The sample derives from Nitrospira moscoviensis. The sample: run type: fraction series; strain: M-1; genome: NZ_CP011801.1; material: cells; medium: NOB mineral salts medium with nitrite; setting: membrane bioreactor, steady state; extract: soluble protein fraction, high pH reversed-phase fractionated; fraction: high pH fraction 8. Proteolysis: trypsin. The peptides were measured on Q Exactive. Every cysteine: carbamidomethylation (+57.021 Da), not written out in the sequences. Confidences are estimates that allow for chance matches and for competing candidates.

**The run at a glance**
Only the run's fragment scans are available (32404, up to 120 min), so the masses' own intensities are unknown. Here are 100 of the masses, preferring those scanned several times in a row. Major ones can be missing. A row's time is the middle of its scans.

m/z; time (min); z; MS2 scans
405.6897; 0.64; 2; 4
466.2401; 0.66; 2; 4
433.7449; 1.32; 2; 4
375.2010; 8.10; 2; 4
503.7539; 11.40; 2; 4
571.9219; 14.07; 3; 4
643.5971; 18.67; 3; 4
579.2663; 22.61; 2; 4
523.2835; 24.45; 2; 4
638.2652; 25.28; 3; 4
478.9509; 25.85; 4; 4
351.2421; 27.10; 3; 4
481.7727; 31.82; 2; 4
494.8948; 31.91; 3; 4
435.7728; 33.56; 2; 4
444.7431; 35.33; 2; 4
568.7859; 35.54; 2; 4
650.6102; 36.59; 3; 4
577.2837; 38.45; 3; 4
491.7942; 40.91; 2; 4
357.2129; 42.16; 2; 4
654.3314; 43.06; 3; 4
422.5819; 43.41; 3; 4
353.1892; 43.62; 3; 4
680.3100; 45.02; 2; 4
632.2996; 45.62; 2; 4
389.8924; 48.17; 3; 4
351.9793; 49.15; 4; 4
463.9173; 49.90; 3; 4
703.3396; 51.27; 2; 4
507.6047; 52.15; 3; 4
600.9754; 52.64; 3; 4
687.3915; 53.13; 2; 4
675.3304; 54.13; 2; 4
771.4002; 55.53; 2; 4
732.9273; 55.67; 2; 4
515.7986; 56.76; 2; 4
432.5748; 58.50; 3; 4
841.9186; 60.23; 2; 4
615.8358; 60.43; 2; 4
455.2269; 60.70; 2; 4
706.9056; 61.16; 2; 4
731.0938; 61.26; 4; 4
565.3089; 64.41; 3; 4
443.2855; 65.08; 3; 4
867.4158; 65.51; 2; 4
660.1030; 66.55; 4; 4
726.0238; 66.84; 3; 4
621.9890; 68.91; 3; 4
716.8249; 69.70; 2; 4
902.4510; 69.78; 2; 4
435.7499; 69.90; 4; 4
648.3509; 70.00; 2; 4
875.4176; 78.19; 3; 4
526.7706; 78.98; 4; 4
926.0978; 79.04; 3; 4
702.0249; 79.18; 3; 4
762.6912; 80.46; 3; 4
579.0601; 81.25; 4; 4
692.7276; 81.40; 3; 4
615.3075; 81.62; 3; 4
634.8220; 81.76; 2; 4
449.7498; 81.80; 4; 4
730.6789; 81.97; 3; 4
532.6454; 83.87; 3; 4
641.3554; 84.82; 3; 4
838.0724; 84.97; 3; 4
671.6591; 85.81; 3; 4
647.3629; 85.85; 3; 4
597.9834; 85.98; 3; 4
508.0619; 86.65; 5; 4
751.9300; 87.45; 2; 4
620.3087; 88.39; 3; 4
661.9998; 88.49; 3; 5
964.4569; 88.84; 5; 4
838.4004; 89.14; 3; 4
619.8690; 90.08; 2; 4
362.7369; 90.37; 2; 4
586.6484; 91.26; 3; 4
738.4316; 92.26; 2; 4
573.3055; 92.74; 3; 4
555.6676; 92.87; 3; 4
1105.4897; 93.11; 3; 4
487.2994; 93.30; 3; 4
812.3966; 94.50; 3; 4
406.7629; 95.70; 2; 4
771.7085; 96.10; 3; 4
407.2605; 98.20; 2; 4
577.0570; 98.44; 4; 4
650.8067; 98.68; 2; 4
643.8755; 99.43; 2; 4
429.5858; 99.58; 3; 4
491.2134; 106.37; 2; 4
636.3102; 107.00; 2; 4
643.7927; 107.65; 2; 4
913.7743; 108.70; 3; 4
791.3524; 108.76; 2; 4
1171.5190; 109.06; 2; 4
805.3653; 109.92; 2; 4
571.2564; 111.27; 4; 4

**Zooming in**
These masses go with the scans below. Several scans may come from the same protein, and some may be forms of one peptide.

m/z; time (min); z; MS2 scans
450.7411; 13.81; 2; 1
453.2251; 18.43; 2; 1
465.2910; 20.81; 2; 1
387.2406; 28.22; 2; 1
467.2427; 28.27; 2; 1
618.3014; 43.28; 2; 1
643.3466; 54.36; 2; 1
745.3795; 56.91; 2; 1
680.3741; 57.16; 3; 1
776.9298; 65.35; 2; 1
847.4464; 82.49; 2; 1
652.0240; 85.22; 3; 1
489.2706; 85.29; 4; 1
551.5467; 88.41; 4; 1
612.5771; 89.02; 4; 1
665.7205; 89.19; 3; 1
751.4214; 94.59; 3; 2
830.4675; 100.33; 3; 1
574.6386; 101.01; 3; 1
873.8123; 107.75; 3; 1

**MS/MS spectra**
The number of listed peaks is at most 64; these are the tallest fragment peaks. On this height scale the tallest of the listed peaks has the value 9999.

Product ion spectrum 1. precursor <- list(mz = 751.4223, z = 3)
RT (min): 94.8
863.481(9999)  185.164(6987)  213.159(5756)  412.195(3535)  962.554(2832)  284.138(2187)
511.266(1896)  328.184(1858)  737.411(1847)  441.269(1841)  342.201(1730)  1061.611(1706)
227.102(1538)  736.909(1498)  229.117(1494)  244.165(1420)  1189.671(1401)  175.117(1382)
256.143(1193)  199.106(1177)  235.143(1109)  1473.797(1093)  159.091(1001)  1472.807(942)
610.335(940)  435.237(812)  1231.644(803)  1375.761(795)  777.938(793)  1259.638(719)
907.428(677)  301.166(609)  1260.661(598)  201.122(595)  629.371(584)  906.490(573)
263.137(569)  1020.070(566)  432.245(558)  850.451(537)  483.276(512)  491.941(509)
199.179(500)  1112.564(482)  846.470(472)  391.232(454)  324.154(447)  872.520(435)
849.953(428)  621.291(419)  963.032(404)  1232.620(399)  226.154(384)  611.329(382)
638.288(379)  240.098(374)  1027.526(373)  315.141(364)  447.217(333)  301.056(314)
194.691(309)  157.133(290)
Possible sequences:
1. IVLDLPEPWQVVPHAAQALR, almost certain
From: tRNA (adenine(58)-N(1))-methyltransferase TrmI (trmI, A0A0K2G779)
Fragment ions: 175.117 (y1), 629.371 (y6), 863.481 (y8), 432.245 (y8^2+), 962.554 (y9), 1061.611 (y10), 1189.671 (y11), 1375.761 (y12), 1472.807 (y13), 736.909 (y13^2+), 849.953 (y15^2+), 906.490 (y16^2+), 213.159 (b2), 441.269 (b4), 846.470 (y8-NH3), 185.164 (a2), 199.106 (int. PE-CO), 201.122 (int. LD-CO), 227.102 (int. PE), 229.117 (int. LD), 256.143 (int. PW-CO), 284.138 (int. PW), 315.141 (int. WQ), 324.154 (int. PEP), 328.184 (int. VLD), 342.201 (int. LDL), 412.195 (int. PWQ), 511.266 (int. PWQV), 610.335 (int. PWQVV), 638.288 (int. PEPWQ), 159.091 (Imm-W), 737.411 (y13^2+ M+1), 850.451 (y15^2+ M+1), 1473.797 (y13 M+1)

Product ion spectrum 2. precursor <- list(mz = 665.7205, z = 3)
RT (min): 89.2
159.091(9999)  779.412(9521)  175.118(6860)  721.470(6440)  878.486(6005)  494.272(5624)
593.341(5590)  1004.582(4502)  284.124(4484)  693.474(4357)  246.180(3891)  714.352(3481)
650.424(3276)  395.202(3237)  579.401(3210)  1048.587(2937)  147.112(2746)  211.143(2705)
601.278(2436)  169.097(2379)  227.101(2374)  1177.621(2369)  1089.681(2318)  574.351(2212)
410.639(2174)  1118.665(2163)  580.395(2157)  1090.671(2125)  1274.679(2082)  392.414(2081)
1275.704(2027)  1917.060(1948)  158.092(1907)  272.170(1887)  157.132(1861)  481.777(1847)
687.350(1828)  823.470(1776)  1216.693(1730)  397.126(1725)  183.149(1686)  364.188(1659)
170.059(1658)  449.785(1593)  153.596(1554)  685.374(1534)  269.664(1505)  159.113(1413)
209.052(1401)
Possible sequences:
1. RIPIVAAPEGIVWVVGYR, almost certain
From: tRNA(Ile)-lysidine synthase (tilS, A0A0K2GB77)
Fragment ions: 175.118 (y1), 395.202 (y3), 494.272 (y4), 593.341 (y5), 779.412 (y6), 878.486 (y7), 1048.587 (y9), 1177.621 (y10), 1274.679 (y11), 579.401 (b5), 650.424 (b6), 721.470 (b7), 1004.582 (b10), 158.092 (y1-NH3), 693.474 (a7), 169.097 (int. AP), 183.149 (int. IP-CO), 211.143 (int. IP), 227.101 (int. PE), 284.124 (int. PEG), 159.091 (Imm-W)

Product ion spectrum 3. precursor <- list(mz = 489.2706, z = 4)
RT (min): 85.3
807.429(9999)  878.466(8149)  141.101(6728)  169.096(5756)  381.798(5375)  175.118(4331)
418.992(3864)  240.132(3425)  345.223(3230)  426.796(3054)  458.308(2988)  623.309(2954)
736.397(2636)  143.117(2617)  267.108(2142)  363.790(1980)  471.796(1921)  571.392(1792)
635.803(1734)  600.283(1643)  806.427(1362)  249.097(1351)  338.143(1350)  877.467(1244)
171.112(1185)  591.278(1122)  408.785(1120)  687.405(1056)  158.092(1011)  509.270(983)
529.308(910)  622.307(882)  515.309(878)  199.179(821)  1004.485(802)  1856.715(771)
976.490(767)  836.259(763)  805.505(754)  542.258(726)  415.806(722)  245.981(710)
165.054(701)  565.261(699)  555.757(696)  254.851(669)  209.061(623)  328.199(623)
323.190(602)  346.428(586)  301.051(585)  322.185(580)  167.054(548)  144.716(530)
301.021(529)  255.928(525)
Possible sequences:
1. EHAFQDRPFAALLLGLR, almost certain
From: tRNA dimethylallyltransferase (miaA, A0A0K2GGJ2)
Fragment ions: 175.118 (y1), 345.223 (y3), 458.308 (y4), 571.392 (y5), 267.108 (b2), 338.143 (b3), 600.283 (b10^2+), 635.803 (b11^2+), 158.092 (y1-NH3), 328.199 (y3-NH3), 249.097 (b2-H2O), 555.757 (b9-H2O^2+), 591.278 (b10-H2O^2+)

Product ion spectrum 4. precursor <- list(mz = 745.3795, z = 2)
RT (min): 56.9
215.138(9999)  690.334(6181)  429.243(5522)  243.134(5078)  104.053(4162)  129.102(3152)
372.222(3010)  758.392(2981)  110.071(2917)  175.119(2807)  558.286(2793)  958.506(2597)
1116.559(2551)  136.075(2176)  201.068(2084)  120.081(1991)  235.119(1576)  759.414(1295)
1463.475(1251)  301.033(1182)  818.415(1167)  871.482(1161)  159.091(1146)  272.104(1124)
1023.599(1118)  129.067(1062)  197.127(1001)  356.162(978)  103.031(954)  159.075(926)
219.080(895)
Possible sequences:
1. EIMSASLSLEGPQK, almost certain
From: Bifunctional chorismate mutase/prephenate dehydratase (pheA, A0A0K2G777)
Fragment ions: 372.222 (y3), 429.243 (y4), 558.286 (y5), 758.392 (y7), 871.482 (y8), 958.506 (y9), 243.134 (b2), 129.102 (y1-H2O), 356.162 (b3-H2O), 215.138 (a2), 159.075 (int. SA), 201.068 (int. MS-H2O), 219.080 (int. MS), 104.053 (Imm-M)

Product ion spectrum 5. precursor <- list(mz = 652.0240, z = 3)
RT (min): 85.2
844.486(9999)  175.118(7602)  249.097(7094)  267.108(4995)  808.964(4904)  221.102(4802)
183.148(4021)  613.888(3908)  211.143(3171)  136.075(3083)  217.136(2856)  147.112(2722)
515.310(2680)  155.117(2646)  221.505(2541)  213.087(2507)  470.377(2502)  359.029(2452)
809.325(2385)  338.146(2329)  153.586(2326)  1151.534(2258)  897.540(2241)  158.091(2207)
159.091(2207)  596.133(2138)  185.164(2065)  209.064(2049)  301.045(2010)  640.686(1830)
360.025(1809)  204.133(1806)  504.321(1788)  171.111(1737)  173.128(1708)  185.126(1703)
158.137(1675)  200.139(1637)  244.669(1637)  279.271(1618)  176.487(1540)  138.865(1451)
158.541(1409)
Same neutral mass as scan 3, in a different charge state and at about the same time. Shared peaks include that scan's b2, b3 and y1.
Possible sequences:
1. EHAFQDRPFAALLLGLR, highly likely
From: tRNA dimethylallyltransferase (miaA, A0A0K2GGJ2)
Fragment ions: 175.118 (y1), 613.888 (y11^2+), 808.964 (y14^2+), 844.486 (y15^2+), 267.108 (b2), 338.146 (b3), 158.091 (y1-NH3), 249.097 (b2-H2O)

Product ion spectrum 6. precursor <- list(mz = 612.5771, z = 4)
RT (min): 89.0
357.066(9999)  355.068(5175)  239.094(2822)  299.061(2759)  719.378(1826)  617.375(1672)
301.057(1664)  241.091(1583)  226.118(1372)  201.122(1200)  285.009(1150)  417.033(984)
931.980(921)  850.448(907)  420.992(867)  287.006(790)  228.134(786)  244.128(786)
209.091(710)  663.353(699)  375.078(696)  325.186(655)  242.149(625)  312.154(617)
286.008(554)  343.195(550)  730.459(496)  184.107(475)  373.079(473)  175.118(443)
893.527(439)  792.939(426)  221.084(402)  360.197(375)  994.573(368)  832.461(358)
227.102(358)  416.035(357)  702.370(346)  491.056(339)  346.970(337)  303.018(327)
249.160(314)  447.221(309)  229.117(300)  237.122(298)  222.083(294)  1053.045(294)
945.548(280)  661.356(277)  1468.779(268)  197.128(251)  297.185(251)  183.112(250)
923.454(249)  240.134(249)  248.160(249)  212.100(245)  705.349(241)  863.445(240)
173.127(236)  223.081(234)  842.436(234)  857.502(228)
Possible sequences:
1. DKVGALYDLLRPFASHGLNMTK as its M+1 isotope, highly likely
From: Bifunctional chorismate mutase/prephenate dehydratase (pheA, A0A0K2G777)
Fragment ions: 248.160 (y2), 663.353 (y6), 792.939 (y14^2+), 850.448 (y15^2+), 931.980 (y16^2+), 244.128 (b2), 343.195 (b3), 226.118 (b2-H2O), 227.102 (b2-NH3), 325.186 (b3-H2O)

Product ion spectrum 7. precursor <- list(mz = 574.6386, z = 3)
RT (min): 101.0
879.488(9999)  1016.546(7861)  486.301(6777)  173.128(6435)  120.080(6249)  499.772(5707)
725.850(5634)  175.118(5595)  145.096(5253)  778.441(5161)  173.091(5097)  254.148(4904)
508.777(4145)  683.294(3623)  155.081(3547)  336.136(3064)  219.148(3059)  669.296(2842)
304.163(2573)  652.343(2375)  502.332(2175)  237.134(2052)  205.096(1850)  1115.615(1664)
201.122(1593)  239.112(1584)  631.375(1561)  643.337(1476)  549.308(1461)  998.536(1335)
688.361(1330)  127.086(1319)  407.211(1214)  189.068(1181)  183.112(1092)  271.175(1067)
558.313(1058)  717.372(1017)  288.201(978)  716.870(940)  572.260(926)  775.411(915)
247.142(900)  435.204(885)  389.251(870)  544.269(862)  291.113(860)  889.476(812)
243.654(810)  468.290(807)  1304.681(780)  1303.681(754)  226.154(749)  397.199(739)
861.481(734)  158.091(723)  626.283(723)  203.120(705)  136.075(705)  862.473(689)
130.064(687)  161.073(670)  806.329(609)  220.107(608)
Possible sequences:
1. ATVFGMVHTFETLLR, almost certain
From: tRNA (adenine(58)-N(1))-methyltransferase TrmI (trmI, A0A0K2G779)
Fragment ions: 175.118 (y1), 288.201 (y2), 502.332 (y4), 631.375 (y5), 778.441 (y6), 879.488 (y7), 1016.546 (y8), 508.777 (y8^2+), 1115.615 (y9), 558.313 (y9^2+), 1303.681 (y11), 652.343 (y11^2+), 775.411 (y13^2+), 173.091 (b2), 158.091 (y1-NH3), 271.175 (y2-NH3), 861.481 (y7-H2O), 998.536 (y8-H2O), 499.772 (y8-H2O^2+), 549.308 (y9-H2O^2+), 643.337 (y11-H2O^2+), 716.870 (y12-H2O^2+), 155.081 (b2-H2O), 254.148 (b3-H2O), 145.096 (a2), 161.073 (int. GM-CO), 173.128 (int. TV-CO), 183.112 (int. TV-H2O), 189.068 (int. GM), 201.122 (int. TV), 205.096 (int. FG), 219.148 (int. VF-CO), 237.134 (int. VH), 239.112 (int. HT), 247.142 (int. VF), 304.163 (int. VFG), 336.136 (int. FGM), 435.204 (int. VFGM), 120.080 (Imm-F), 717.372 (y12-H2O^2+ M+1), 1304.681 (y11 M+1)

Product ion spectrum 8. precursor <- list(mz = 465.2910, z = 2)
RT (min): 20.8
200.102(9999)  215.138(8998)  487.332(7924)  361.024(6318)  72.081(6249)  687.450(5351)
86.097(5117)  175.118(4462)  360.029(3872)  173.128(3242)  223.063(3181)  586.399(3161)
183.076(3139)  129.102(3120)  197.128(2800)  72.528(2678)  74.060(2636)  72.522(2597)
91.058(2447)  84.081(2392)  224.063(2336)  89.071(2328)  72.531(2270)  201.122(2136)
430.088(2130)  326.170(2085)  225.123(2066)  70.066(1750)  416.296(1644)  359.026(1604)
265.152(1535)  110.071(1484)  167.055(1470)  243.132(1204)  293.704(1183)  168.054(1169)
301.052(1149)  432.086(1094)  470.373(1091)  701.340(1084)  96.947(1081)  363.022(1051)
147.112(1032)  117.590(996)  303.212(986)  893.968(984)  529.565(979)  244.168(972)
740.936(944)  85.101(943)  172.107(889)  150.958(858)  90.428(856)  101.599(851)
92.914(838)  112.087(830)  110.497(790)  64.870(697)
Possible sequences:
1. ELTVAIKR, almost certain
From: Small ribosomal subunit protein bS18 (rpsR, A0A0K2G8B0)
Fragment ions: 175.118 (y1), 303.212 (y2), 416.296 (y3), 487.332 (y4), 244.168 (y4^2+), 586.399 (y5), 293.704 (y5^2+), 687.450 (y6), 243.132 (b2), 225.123 (b2-H2O), 326.170 (b3-H2O), 215.138 (a2), 72.081 (Imm-V), 74.060 (Imm-T), 84.081 (Imm-K-NH3), 86.097 (Imm-L/I), 112.087 (Imm-R-NH3)

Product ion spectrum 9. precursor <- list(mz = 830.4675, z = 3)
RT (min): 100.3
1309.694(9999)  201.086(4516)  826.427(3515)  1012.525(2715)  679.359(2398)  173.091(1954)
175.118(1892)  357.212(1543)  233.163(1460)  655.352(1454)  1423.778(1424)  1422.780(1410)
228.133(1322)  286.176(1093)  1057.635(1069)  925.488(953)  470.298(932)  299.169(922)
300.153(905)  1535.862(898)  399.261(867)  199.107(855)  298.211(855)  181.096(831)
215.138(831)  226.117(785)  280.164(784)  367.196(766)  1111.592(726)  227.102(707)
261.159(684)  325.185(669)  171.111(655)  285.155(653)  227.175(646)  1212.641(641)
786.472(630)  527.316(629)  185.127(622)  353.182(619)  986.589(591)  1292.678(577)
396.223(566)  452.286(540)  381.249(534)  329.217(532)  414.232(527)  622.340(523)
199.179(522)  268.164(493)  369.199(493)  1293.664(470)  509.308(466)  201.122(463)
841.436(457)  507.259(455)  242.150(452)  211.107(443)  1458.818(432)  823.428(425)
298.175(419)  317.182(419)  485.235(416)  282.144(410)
Possible sequences:
1. AEVQGLATAILLPTVSVFGGPVGHR, almost certain
From: Bifunctional IPC transferase and DIPP synthase (NITMOv2_0605, A0A0K2G7U2)
Fragment ions: 175.118 (y1), 369.199 (y3), 622.340 (y6), 679.359 (y7), 826.427 (y8), 925.488 (y9), 1012.525 (y10), 1111.592 (y11), 1212.641 (y12), 1309.694 (y13), 655.352 (y13^2+), 1422.780 (y14), 1535.862 (y15), 201.086 (b2), 300.153 (b3), 485.235 (b5), 841.436 (b9), 1292.678 (y13-NH3), 282.144 (b3-H2O), 823.428 (b9-H2O), 173.091 (a2), 171.111 (int. GL), 181.096 (int. PT-H2O), 185.127 (int. LA), 199.107 (int. PT), 199.179 (int. IL-CO), 201.122 (int. TV), 227.175 (int. IL), 228.133 (int. VQ), 242.150 (int. GLA), 268.164 (int. LAT-H2O), 280.164 (int. PTV-H2O), 285.155 (int. VQG), 286.176 (int. LAT), 298.175 (int. PTV), 298.211 (int. AIL), 299.169 (int. QGL), 357.212 (int. LATA), 399.261 (int. TAIL), 1423.778 (y14 M+1)

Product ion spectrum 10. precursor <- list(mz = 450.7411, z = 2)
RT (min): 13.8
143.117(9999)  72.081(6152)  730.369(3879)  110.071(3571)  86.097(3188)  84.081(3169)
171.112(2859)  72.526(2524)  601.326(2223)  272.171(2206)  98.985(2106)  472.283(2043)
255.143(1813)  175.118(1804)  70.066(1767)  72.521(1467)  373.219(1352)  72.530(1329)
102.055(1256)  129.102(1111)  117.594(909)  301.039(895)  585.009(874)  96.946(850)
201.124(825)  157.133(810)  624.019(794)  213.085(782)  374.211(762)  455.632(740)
Possible sequences:
1. AVEEVTPR, almost certain
From: Bifunctional chorismate mutase/prephenate dehydratase (pheA, A0A0K2G777)
Fragment ions: 175.118 (y1), 272.171 (y2), 373.219 (y3), 472.283 (y4), 601.326 (y5), 730.369 (y6), 171.112 (b2), 255.143 (y2-NH3), 143.117 (a2), 201.124 (int. VT), 70.066 (Imm-P), 72.081 (Imm-V), 102.055 (Imm-E)

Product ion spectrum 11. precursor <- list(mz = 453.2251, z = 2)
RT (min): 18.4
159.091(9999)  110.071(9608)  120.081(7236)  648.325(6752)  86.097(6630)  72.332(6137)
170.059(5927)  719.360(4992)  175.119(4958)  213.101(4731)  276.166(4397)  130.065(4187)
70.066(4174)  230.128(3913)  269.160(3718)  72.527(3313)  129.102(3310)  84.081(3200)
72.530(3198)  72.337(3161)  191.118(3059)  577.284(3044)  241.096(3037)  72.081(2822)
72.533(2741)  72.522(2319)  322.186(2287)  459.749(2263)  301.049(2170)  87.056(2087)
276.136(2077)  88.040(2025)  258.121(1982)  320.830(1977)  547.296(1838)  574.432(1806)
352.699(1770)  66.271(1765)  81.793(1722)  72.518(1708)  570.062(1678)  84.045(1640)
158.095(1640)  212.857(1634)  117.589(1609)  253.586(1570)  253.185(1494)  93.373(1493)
Possible sequences:
1. WAATAETR, almost certain
From: tRNA(Ile)-lysidine synthase (tilS, A0A0K2GB77)
Fragment ions: 175.119 (y1), 276.166 (y2), 577.284 (y5), 648.325 (y6), 719.360 (y7), 258.121 (b2), 158.095 (y1-NH3), 230.128 (a2), 84.045 (Imm-E-H2O), 159.091 (Imm-W)

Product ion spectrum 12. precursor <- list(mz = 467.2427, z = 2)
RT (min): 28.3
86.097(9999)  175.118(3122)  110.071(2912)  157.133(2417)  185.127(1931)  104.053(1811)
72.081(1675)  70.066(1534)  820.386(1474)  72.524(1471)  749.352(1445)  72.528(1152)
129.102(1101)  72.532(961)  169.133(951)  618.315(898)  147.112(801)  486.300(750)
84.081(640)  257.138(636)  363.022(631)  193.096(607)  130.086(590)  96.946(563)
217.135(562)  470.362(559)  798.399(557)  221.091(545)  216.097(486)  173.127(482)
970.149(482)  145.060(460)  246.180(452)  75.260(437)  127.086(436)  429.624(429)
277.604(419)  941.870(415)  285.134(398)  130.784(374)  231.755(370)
Possible sequences:
1. IAMTNIDR, almost certain
From: tRNA (adenine(58)-N(1))-methyltransferase TrmI (trmI, A0A0K2G779)
Fragment ions: 175.118 (y1), 618.315 (y5), 749.352 (y6), 820.386 (y7), 185.127 (b2), 157.133 (a2), 216.097 (int. TN), 86.097 (Imm-L/I), 104.053 (Imm-M)

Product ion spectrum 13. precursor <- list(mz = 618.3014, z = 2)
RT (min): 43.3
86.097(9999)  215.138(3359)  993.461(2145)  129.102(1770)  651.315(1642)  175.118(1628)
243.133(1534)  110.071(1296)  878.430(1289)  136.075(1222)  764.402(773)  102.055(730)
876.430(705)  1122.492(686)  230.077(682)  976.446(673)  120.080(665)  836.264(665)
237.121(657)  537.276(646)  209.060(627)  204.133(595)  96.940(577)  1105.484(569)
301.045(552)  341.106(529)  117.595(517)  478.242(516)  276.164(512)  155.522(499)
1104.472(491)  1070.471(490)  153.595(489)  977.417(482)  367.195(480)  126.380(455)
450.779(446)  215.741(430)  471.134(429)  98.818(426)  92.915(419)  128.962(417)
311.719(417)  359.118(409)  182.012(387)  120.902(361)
Possible sequences:
1. IEDNLNNFTR, almost certain
From: Bifunctional chorismate mutase/prephenate dehydratase (pheA, A0A0K2G777)
Fragment ions: 175.118 (y1), 276.164 (y2), 537.276 (y4), 651.315 (y5), 764.402 (y6), 993.461 (y8), 243.133 (b2), 976.446 (y8-NH3), 1105.484 (y9-NH3), 215.138 (a2), 230.077 (int. DN), 341.106 (int. EDN-H2O), 359.118 (int. EDN), 86.097 (Imm-L/I), 102.055 (Imm-E), 120.080 (Imm-F)

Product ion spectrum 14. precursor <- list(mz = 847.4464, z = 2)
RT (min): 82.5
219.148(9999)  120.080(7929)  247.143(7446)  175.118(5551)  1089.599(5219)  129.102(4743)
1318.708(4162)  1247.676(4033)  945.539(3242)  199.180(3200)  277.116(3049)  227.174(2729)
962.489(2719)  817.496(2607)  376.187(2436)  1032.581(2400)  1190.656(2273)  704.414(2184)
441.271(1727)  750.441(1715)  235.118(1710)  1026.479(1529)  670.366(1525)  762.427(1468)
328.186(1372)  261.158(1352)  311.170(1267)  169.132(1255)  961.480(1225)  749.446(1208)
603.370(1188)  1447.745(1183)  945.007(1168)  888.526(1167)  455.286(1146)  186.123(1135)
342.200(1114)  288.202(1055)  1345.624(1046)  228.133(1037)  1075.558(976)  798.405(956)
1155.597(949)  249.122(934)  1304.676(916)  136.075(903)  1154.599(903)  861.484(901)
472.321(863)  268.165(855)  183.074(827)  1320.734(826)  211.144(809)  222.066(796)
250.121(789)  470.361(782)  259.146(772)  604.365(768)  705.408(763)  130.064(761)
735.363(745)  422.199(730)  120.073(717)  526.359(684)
Possible sequences:
1. VFEAGTGSGALTMALLR, almost certain
From: tRNA (adenine(58)-N(1))-methyltransferase TrmI (trmI, A0A0K2G779)
Fragment ions: 175.118 (y1), 288.202 (y2), 472.321 (y4), 603.370 (y5), 704.414 (y6), 817.496 (y7), 888.526 (y8), 945.539 (y9), 1032.581 (y10), 1089.599 (y11), 1190.656 (y12), 1247.676 (y13), 1318.708 (y14), 1447.745 (y15), 247.143 (b2), 376.187 (b3), 219.148 (a2), 199.180 (int. LL-CO), 227.174 (int. LL), 249.122 (int. FE-CO), 277.116 (int. FE), 120.080 (Imm-F)

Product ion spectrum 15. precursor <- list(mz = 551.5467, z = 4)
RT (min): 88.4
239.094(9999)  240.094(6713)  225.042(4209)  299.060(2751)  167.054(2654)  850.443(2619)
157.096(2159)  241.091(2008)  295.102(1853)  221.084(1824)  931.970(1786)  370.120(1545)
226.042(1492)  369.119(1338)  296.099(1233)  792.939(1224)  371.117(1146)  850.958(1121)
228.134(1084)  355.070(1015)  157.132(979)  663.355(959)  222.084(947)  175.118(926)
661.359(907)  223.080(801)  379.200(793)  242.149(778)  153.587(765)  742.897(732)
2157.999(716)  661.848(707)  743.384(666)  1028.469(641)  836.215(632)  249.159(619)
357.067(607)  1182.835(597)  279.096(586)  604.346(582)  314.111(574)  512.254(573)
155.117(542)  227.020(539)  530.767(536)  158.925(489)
Possible sequences:
1. VGALYDLLRPFASHGLNMTK, highly likely
From: Bifunctional chorismate mutase/prephenate dehydratase (pheA, A0A0K2G777)
Fragment ions: 379.200 (y3), 663.355 (y6), 792.939 (y14^2+), 850.443 (y15^2+), 931.970 (y16^2+), 157.096 (b2), 228.134 (b3)

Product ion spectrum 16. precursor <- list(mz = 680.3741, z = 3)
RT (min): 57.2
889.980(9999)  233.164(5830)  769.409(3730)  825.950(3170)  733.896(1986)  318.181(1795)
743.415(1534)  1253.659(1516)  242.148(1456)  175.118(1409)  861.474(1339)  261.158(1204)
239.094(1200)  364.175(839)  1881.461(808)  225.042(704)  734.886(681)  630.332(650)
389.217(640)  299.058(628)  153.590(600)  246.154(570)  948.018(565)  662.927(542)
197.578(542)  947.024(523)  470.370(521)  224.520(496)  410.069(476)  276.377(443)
Possible sequences:
1. FLGALAGRPENAVLQQQAR, almost certain
From: tRNA dimethylallyltransferase (miaA, A0A0K2GGJ2)
Fragment ions: 175.118 (y1), 246.154 (y2), 630.332 (y5), 743.415 (y6), 1253.659 (y11), 733.896 (y13^2+), 769.409 (y14^2+), 825.950 (y15^2+), 861.474 (y16^2+), 889.980 (y17^2+), 261.158 (b2), 318.181 (b3), 389.217 (b4), 233.164 (a2), 242.148 (int. LQ)

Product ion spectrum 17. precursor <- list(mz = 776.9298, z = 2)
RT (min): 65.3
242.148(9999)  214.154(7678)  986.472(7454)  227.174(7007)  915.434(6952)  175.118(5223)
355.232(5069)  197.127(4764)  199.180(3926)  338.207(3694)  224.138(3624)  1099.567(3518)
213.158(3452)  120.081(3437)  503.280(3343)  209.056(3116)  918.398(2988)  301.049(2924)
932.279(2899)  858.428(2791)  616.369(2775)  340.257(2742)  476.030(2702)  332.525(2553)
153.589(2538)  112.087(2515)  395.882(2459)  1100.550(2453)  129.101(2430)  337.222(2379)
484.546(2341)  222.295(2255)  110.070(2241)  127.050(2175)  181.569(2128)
Possible sequences:
1. QLIVLAGPEEDQLK, almost certain
From: Bifunctional IPC transferase and DIPP synthase (NITMOv2_0605, A0A0K2G7U2)
Fragment ions: 503.280 (y4), 915.434 (y8), 986.472 (y9), 242.148 (b2), 355.232 (b3), 129.101 (y1-H2O), 224.138 (b2-H2O), 337.222 (b3-H2O), 338.207 (b3-NH3), 214.154 (a2), 199.180 (int. LI-CO), 213.158 (int. IV), 227.174 (int. LI)

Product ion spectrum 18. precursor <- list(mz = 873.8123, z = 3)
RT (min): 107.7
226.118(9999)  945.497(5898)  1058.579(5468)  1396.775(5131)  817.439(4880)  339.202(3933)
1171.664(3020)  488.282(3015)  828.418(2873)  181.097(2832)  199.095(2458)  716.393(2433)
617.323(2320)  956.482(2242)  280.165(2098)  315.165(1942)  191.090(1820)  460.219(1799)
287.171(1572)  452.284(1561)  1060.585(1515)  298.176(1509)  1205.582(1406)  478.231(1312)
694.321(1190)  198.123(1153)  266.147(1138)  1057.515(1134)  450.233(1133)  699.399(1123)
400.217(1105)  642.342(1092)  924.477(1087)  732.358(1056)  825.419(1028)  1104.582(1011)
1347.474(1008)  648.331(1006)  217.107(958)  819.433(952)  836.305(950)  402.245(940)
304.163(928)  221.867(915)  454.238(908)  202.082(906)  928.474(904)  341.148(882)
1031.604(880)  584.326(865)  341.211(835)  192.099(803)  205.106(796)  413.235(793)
Possible sequences:
1. SGGLYLSFVPTVPQIIQTVEALER as its M+2 isotope, almost certain
From: tRNA (adenine(58)-N(1))-methyltransferase TrmI (trmI, A0A0K2G779)
Fragment ions: 304.163 (y2), 488.282 (y4), 617.323 (y5), 716.393 (y6), 817.439 (y7), 945.497 (y8), 1058.579 (y9), 1171.664 (y10), 1396.775 (y12), 202.082 (b3), 315.165 (b4), 478.231 (b5), 825.419 (b8), 924.477 (b9), 400.217 (y3-NH3), 928.474 (y8-NH3), 460.219 (b5-H2O), 287.171 (a4), 450.233 (a5), 198.123 (int. PQ-CO), 226.118 (int. PQ), 280.165 (int. VPT-H2O), 298.176 (int. VPT), 339.202 (int. PQI), 413.235 (int. VEAL), 452.284 (int. PQII)

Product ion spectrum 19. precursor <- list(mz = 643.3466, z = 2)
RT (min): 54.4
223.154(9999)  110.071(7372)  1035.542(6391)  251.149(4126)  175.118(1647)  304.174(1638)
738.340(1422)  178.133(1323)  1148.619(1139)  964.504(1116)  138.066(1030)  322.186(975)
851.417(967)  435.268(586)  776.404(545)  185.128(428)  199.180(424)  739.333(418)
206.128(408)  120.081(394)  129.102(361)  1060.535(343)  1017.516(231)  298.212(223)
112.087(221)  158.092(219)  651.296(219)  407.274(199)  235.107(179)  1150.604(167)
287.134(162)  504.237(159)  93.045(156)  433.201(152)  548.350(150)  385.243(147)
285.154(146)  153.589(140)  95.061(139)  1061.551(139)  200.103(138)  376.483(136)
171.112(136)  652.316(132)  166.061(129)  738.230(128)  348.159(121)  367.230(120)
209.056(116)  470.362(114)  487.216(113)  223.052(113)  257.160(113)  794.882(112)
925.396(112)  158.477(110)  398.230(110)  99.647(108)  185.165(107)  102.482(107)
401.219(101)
Possible sequences:
1. HIALISFAEER, almost certain
From: Small ribosomal subunit protein bS18 (rpsR, A0A0K2G8B0)
Fragment ions: 175.118 (y1), 433.201 (y3), 504.237 (y4), 651.296 (y5), 738.340 (y6), 851.417 (y7), 964.504 (y8), 1035.542 (y9), 1148.619 (y10), 251.149 (b2), 322.186 (b3), 435.268 (b4), 548.350 (b5), 158.092 (y1-NH3), 287.134 (y2-NH3), 487.216 (y4-NH3), 304.174 (b3-H2O), 223.154 (a2), 407.274 (a4), 185.128 (int. IA), 235.107 (int. SF), 298.212 (int. IAL), 385.243 (int. ALIS), 110.071 (Imm-H), 112.087 (Imm-R-NH3), 120.081 (Imm-F)

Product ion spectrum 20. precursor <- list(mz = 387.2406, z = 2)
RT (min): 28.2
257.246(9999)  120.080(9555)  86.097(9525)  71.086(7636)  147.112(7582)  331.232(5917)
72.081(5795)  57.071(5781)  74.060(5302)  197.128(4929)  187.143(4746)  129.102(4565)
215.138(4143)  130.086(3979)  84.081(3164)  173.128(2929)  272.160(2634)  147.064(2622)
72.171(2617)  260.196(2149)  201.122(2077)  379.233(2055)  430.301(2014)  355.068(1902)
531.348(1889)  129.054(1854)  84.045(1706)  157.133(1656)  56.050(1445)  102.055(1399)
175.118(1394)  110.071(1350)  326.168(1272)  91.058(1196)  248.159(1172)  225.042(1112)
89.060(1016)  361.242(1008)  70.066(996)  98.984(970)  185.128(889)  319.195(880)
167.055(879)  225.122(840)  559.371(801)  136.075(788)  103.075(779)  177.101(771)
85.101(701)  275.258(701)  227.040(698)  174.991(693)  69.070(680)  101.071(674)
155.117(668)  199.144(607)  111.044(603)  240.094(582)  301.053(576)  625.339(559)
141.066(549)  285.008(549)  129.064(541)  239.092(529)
Against scan 8, this peptide measures about 156.10 Da lighter. Shifted by that mass: scan 8's y2 to 147.112 (y1 here), y3 to 260.196 (y2 here), y4 to 331.232 (y3 here), y5 to 430.301 (y4 here), y6 to 531.348 (y5 here).
Possible sequences:
1. ELTVAIK, almost certain
From: Small ribosomal subunit protein bS18 (rpsR, A0A0K2G8B0)
Fragment ions: 147.112 (y1), 260.196 (y2), 331.232 (y3), 430.301 (y4), 531.348 (y5), 129.102 (y1-H2O), 130.086 (y1-NH3), 225.122 (b2-H2O), 326.168 (b3-H2O), 102.055 (a1), 215.138 (a2), 272.160 (int. TVA), 72.081 (Imm-V), 74.060 (Imm-T), 84.045 (Imm-E-H2O), 84.081 (Imm-K-NH3), 86.097 (Imm-L/I)

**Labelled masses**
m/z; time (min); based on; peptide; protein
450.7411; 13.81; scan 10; AVEEVTPR; pheA
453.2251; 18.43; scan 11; WAATAETR; tilS
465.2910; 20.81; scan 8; ELTVAIKR; rpsR
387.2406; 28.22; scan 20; ELTVAIK; rpsR
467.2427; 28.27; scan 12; IAMTNIDR; trmI
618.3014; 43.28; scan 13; IEDNLNNFTR; pheA
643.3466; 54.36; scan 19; HIALISFAEER; rpsR
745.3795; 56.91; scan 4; EIMSASLSLEGPQK; pheA
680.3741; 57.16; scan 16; FLGALAGRPENAVLQQQAR; miaA
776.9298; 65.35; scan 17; QLIVLAGPEEDQLK; Bifunctional IPC transferase and DIPP synthase (A0A0K2G7U2)
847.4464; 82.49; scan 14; VFEAGTGSGALTMALLR; trmI
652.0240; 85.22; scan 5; EHAFQDRPFAALLLGLR; miaA
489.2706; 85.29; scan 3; EHAFQDRPFAALLLGLR; miaA
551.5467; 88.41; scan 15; VGALYDLLRPFASHGLNMTK; pheA
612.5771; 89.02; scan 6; DKVGALYDLLRPFASHGLNMTK as its M+1 isotope; pheA
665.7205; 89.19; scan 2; RIPIVAAPEGIVWVVGYR; tilS
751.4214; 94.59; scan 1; IVLDLPEPWQVVPHAAQALR; trmI
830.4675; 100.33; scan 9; AEVQGLATAILLPTVSVFGGPVGHR; Bifunctional IPC transferase and DIPP synthase (A0A0K2G7U2)
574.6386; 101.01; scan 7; ATVFGMVHTFETLLR; trmI
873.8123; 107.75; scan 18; SGGLYLSFVPTVPQIIQTVEALER as its M+2 isotope; trmI

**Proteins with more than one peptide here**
- Scans 1, 7, 12, 14 and 18: 5 peptides of tRNA (adenine(58)-N(1))-methyltransferase TrmI (trmI, A0A0K2G779). These scans cover residues 100-116, 136-143 and 174-232 of its 292 residues.
- Scans 2 and 11: 2 peptides of tRNA(Ile)-lysidine synthase (tilS, A0A0K2GB77). These scans cover residues 441-458 and 463-470 of its 487 residues.
- Scans 3, 5 and 16: 2 peptides of tRNA dimethylallyltransferase (miaA, A0A0K2GGJ2). These scans cover residues 188-204 and 316-334 of its 339 residues.
- Scans 4, 6, 10, 13 and 15: 5 peptides of Bifunctional chorismate mutase/prephenate dehydratase (pheA, A0A0K2G777). These scans cover residues 78-91, 251-260, 285-306 and 337-344 of its 358 residues.
- Scans 8, 19 and 20: 3 peptides of Small ribosomal subunit protein bS18 (rpsR, A0A0K2G8B0). These scans cover residues 60-67 and 70-80 of its 80 residues.
- Scans 9 and 17: 2 peptides of Bifunctional IPC transferase and DIPP synthase (NITMOv2_0605, A0A0K2G7U2). These scans cover residues 10-34 and 64-77 of its 478 residues.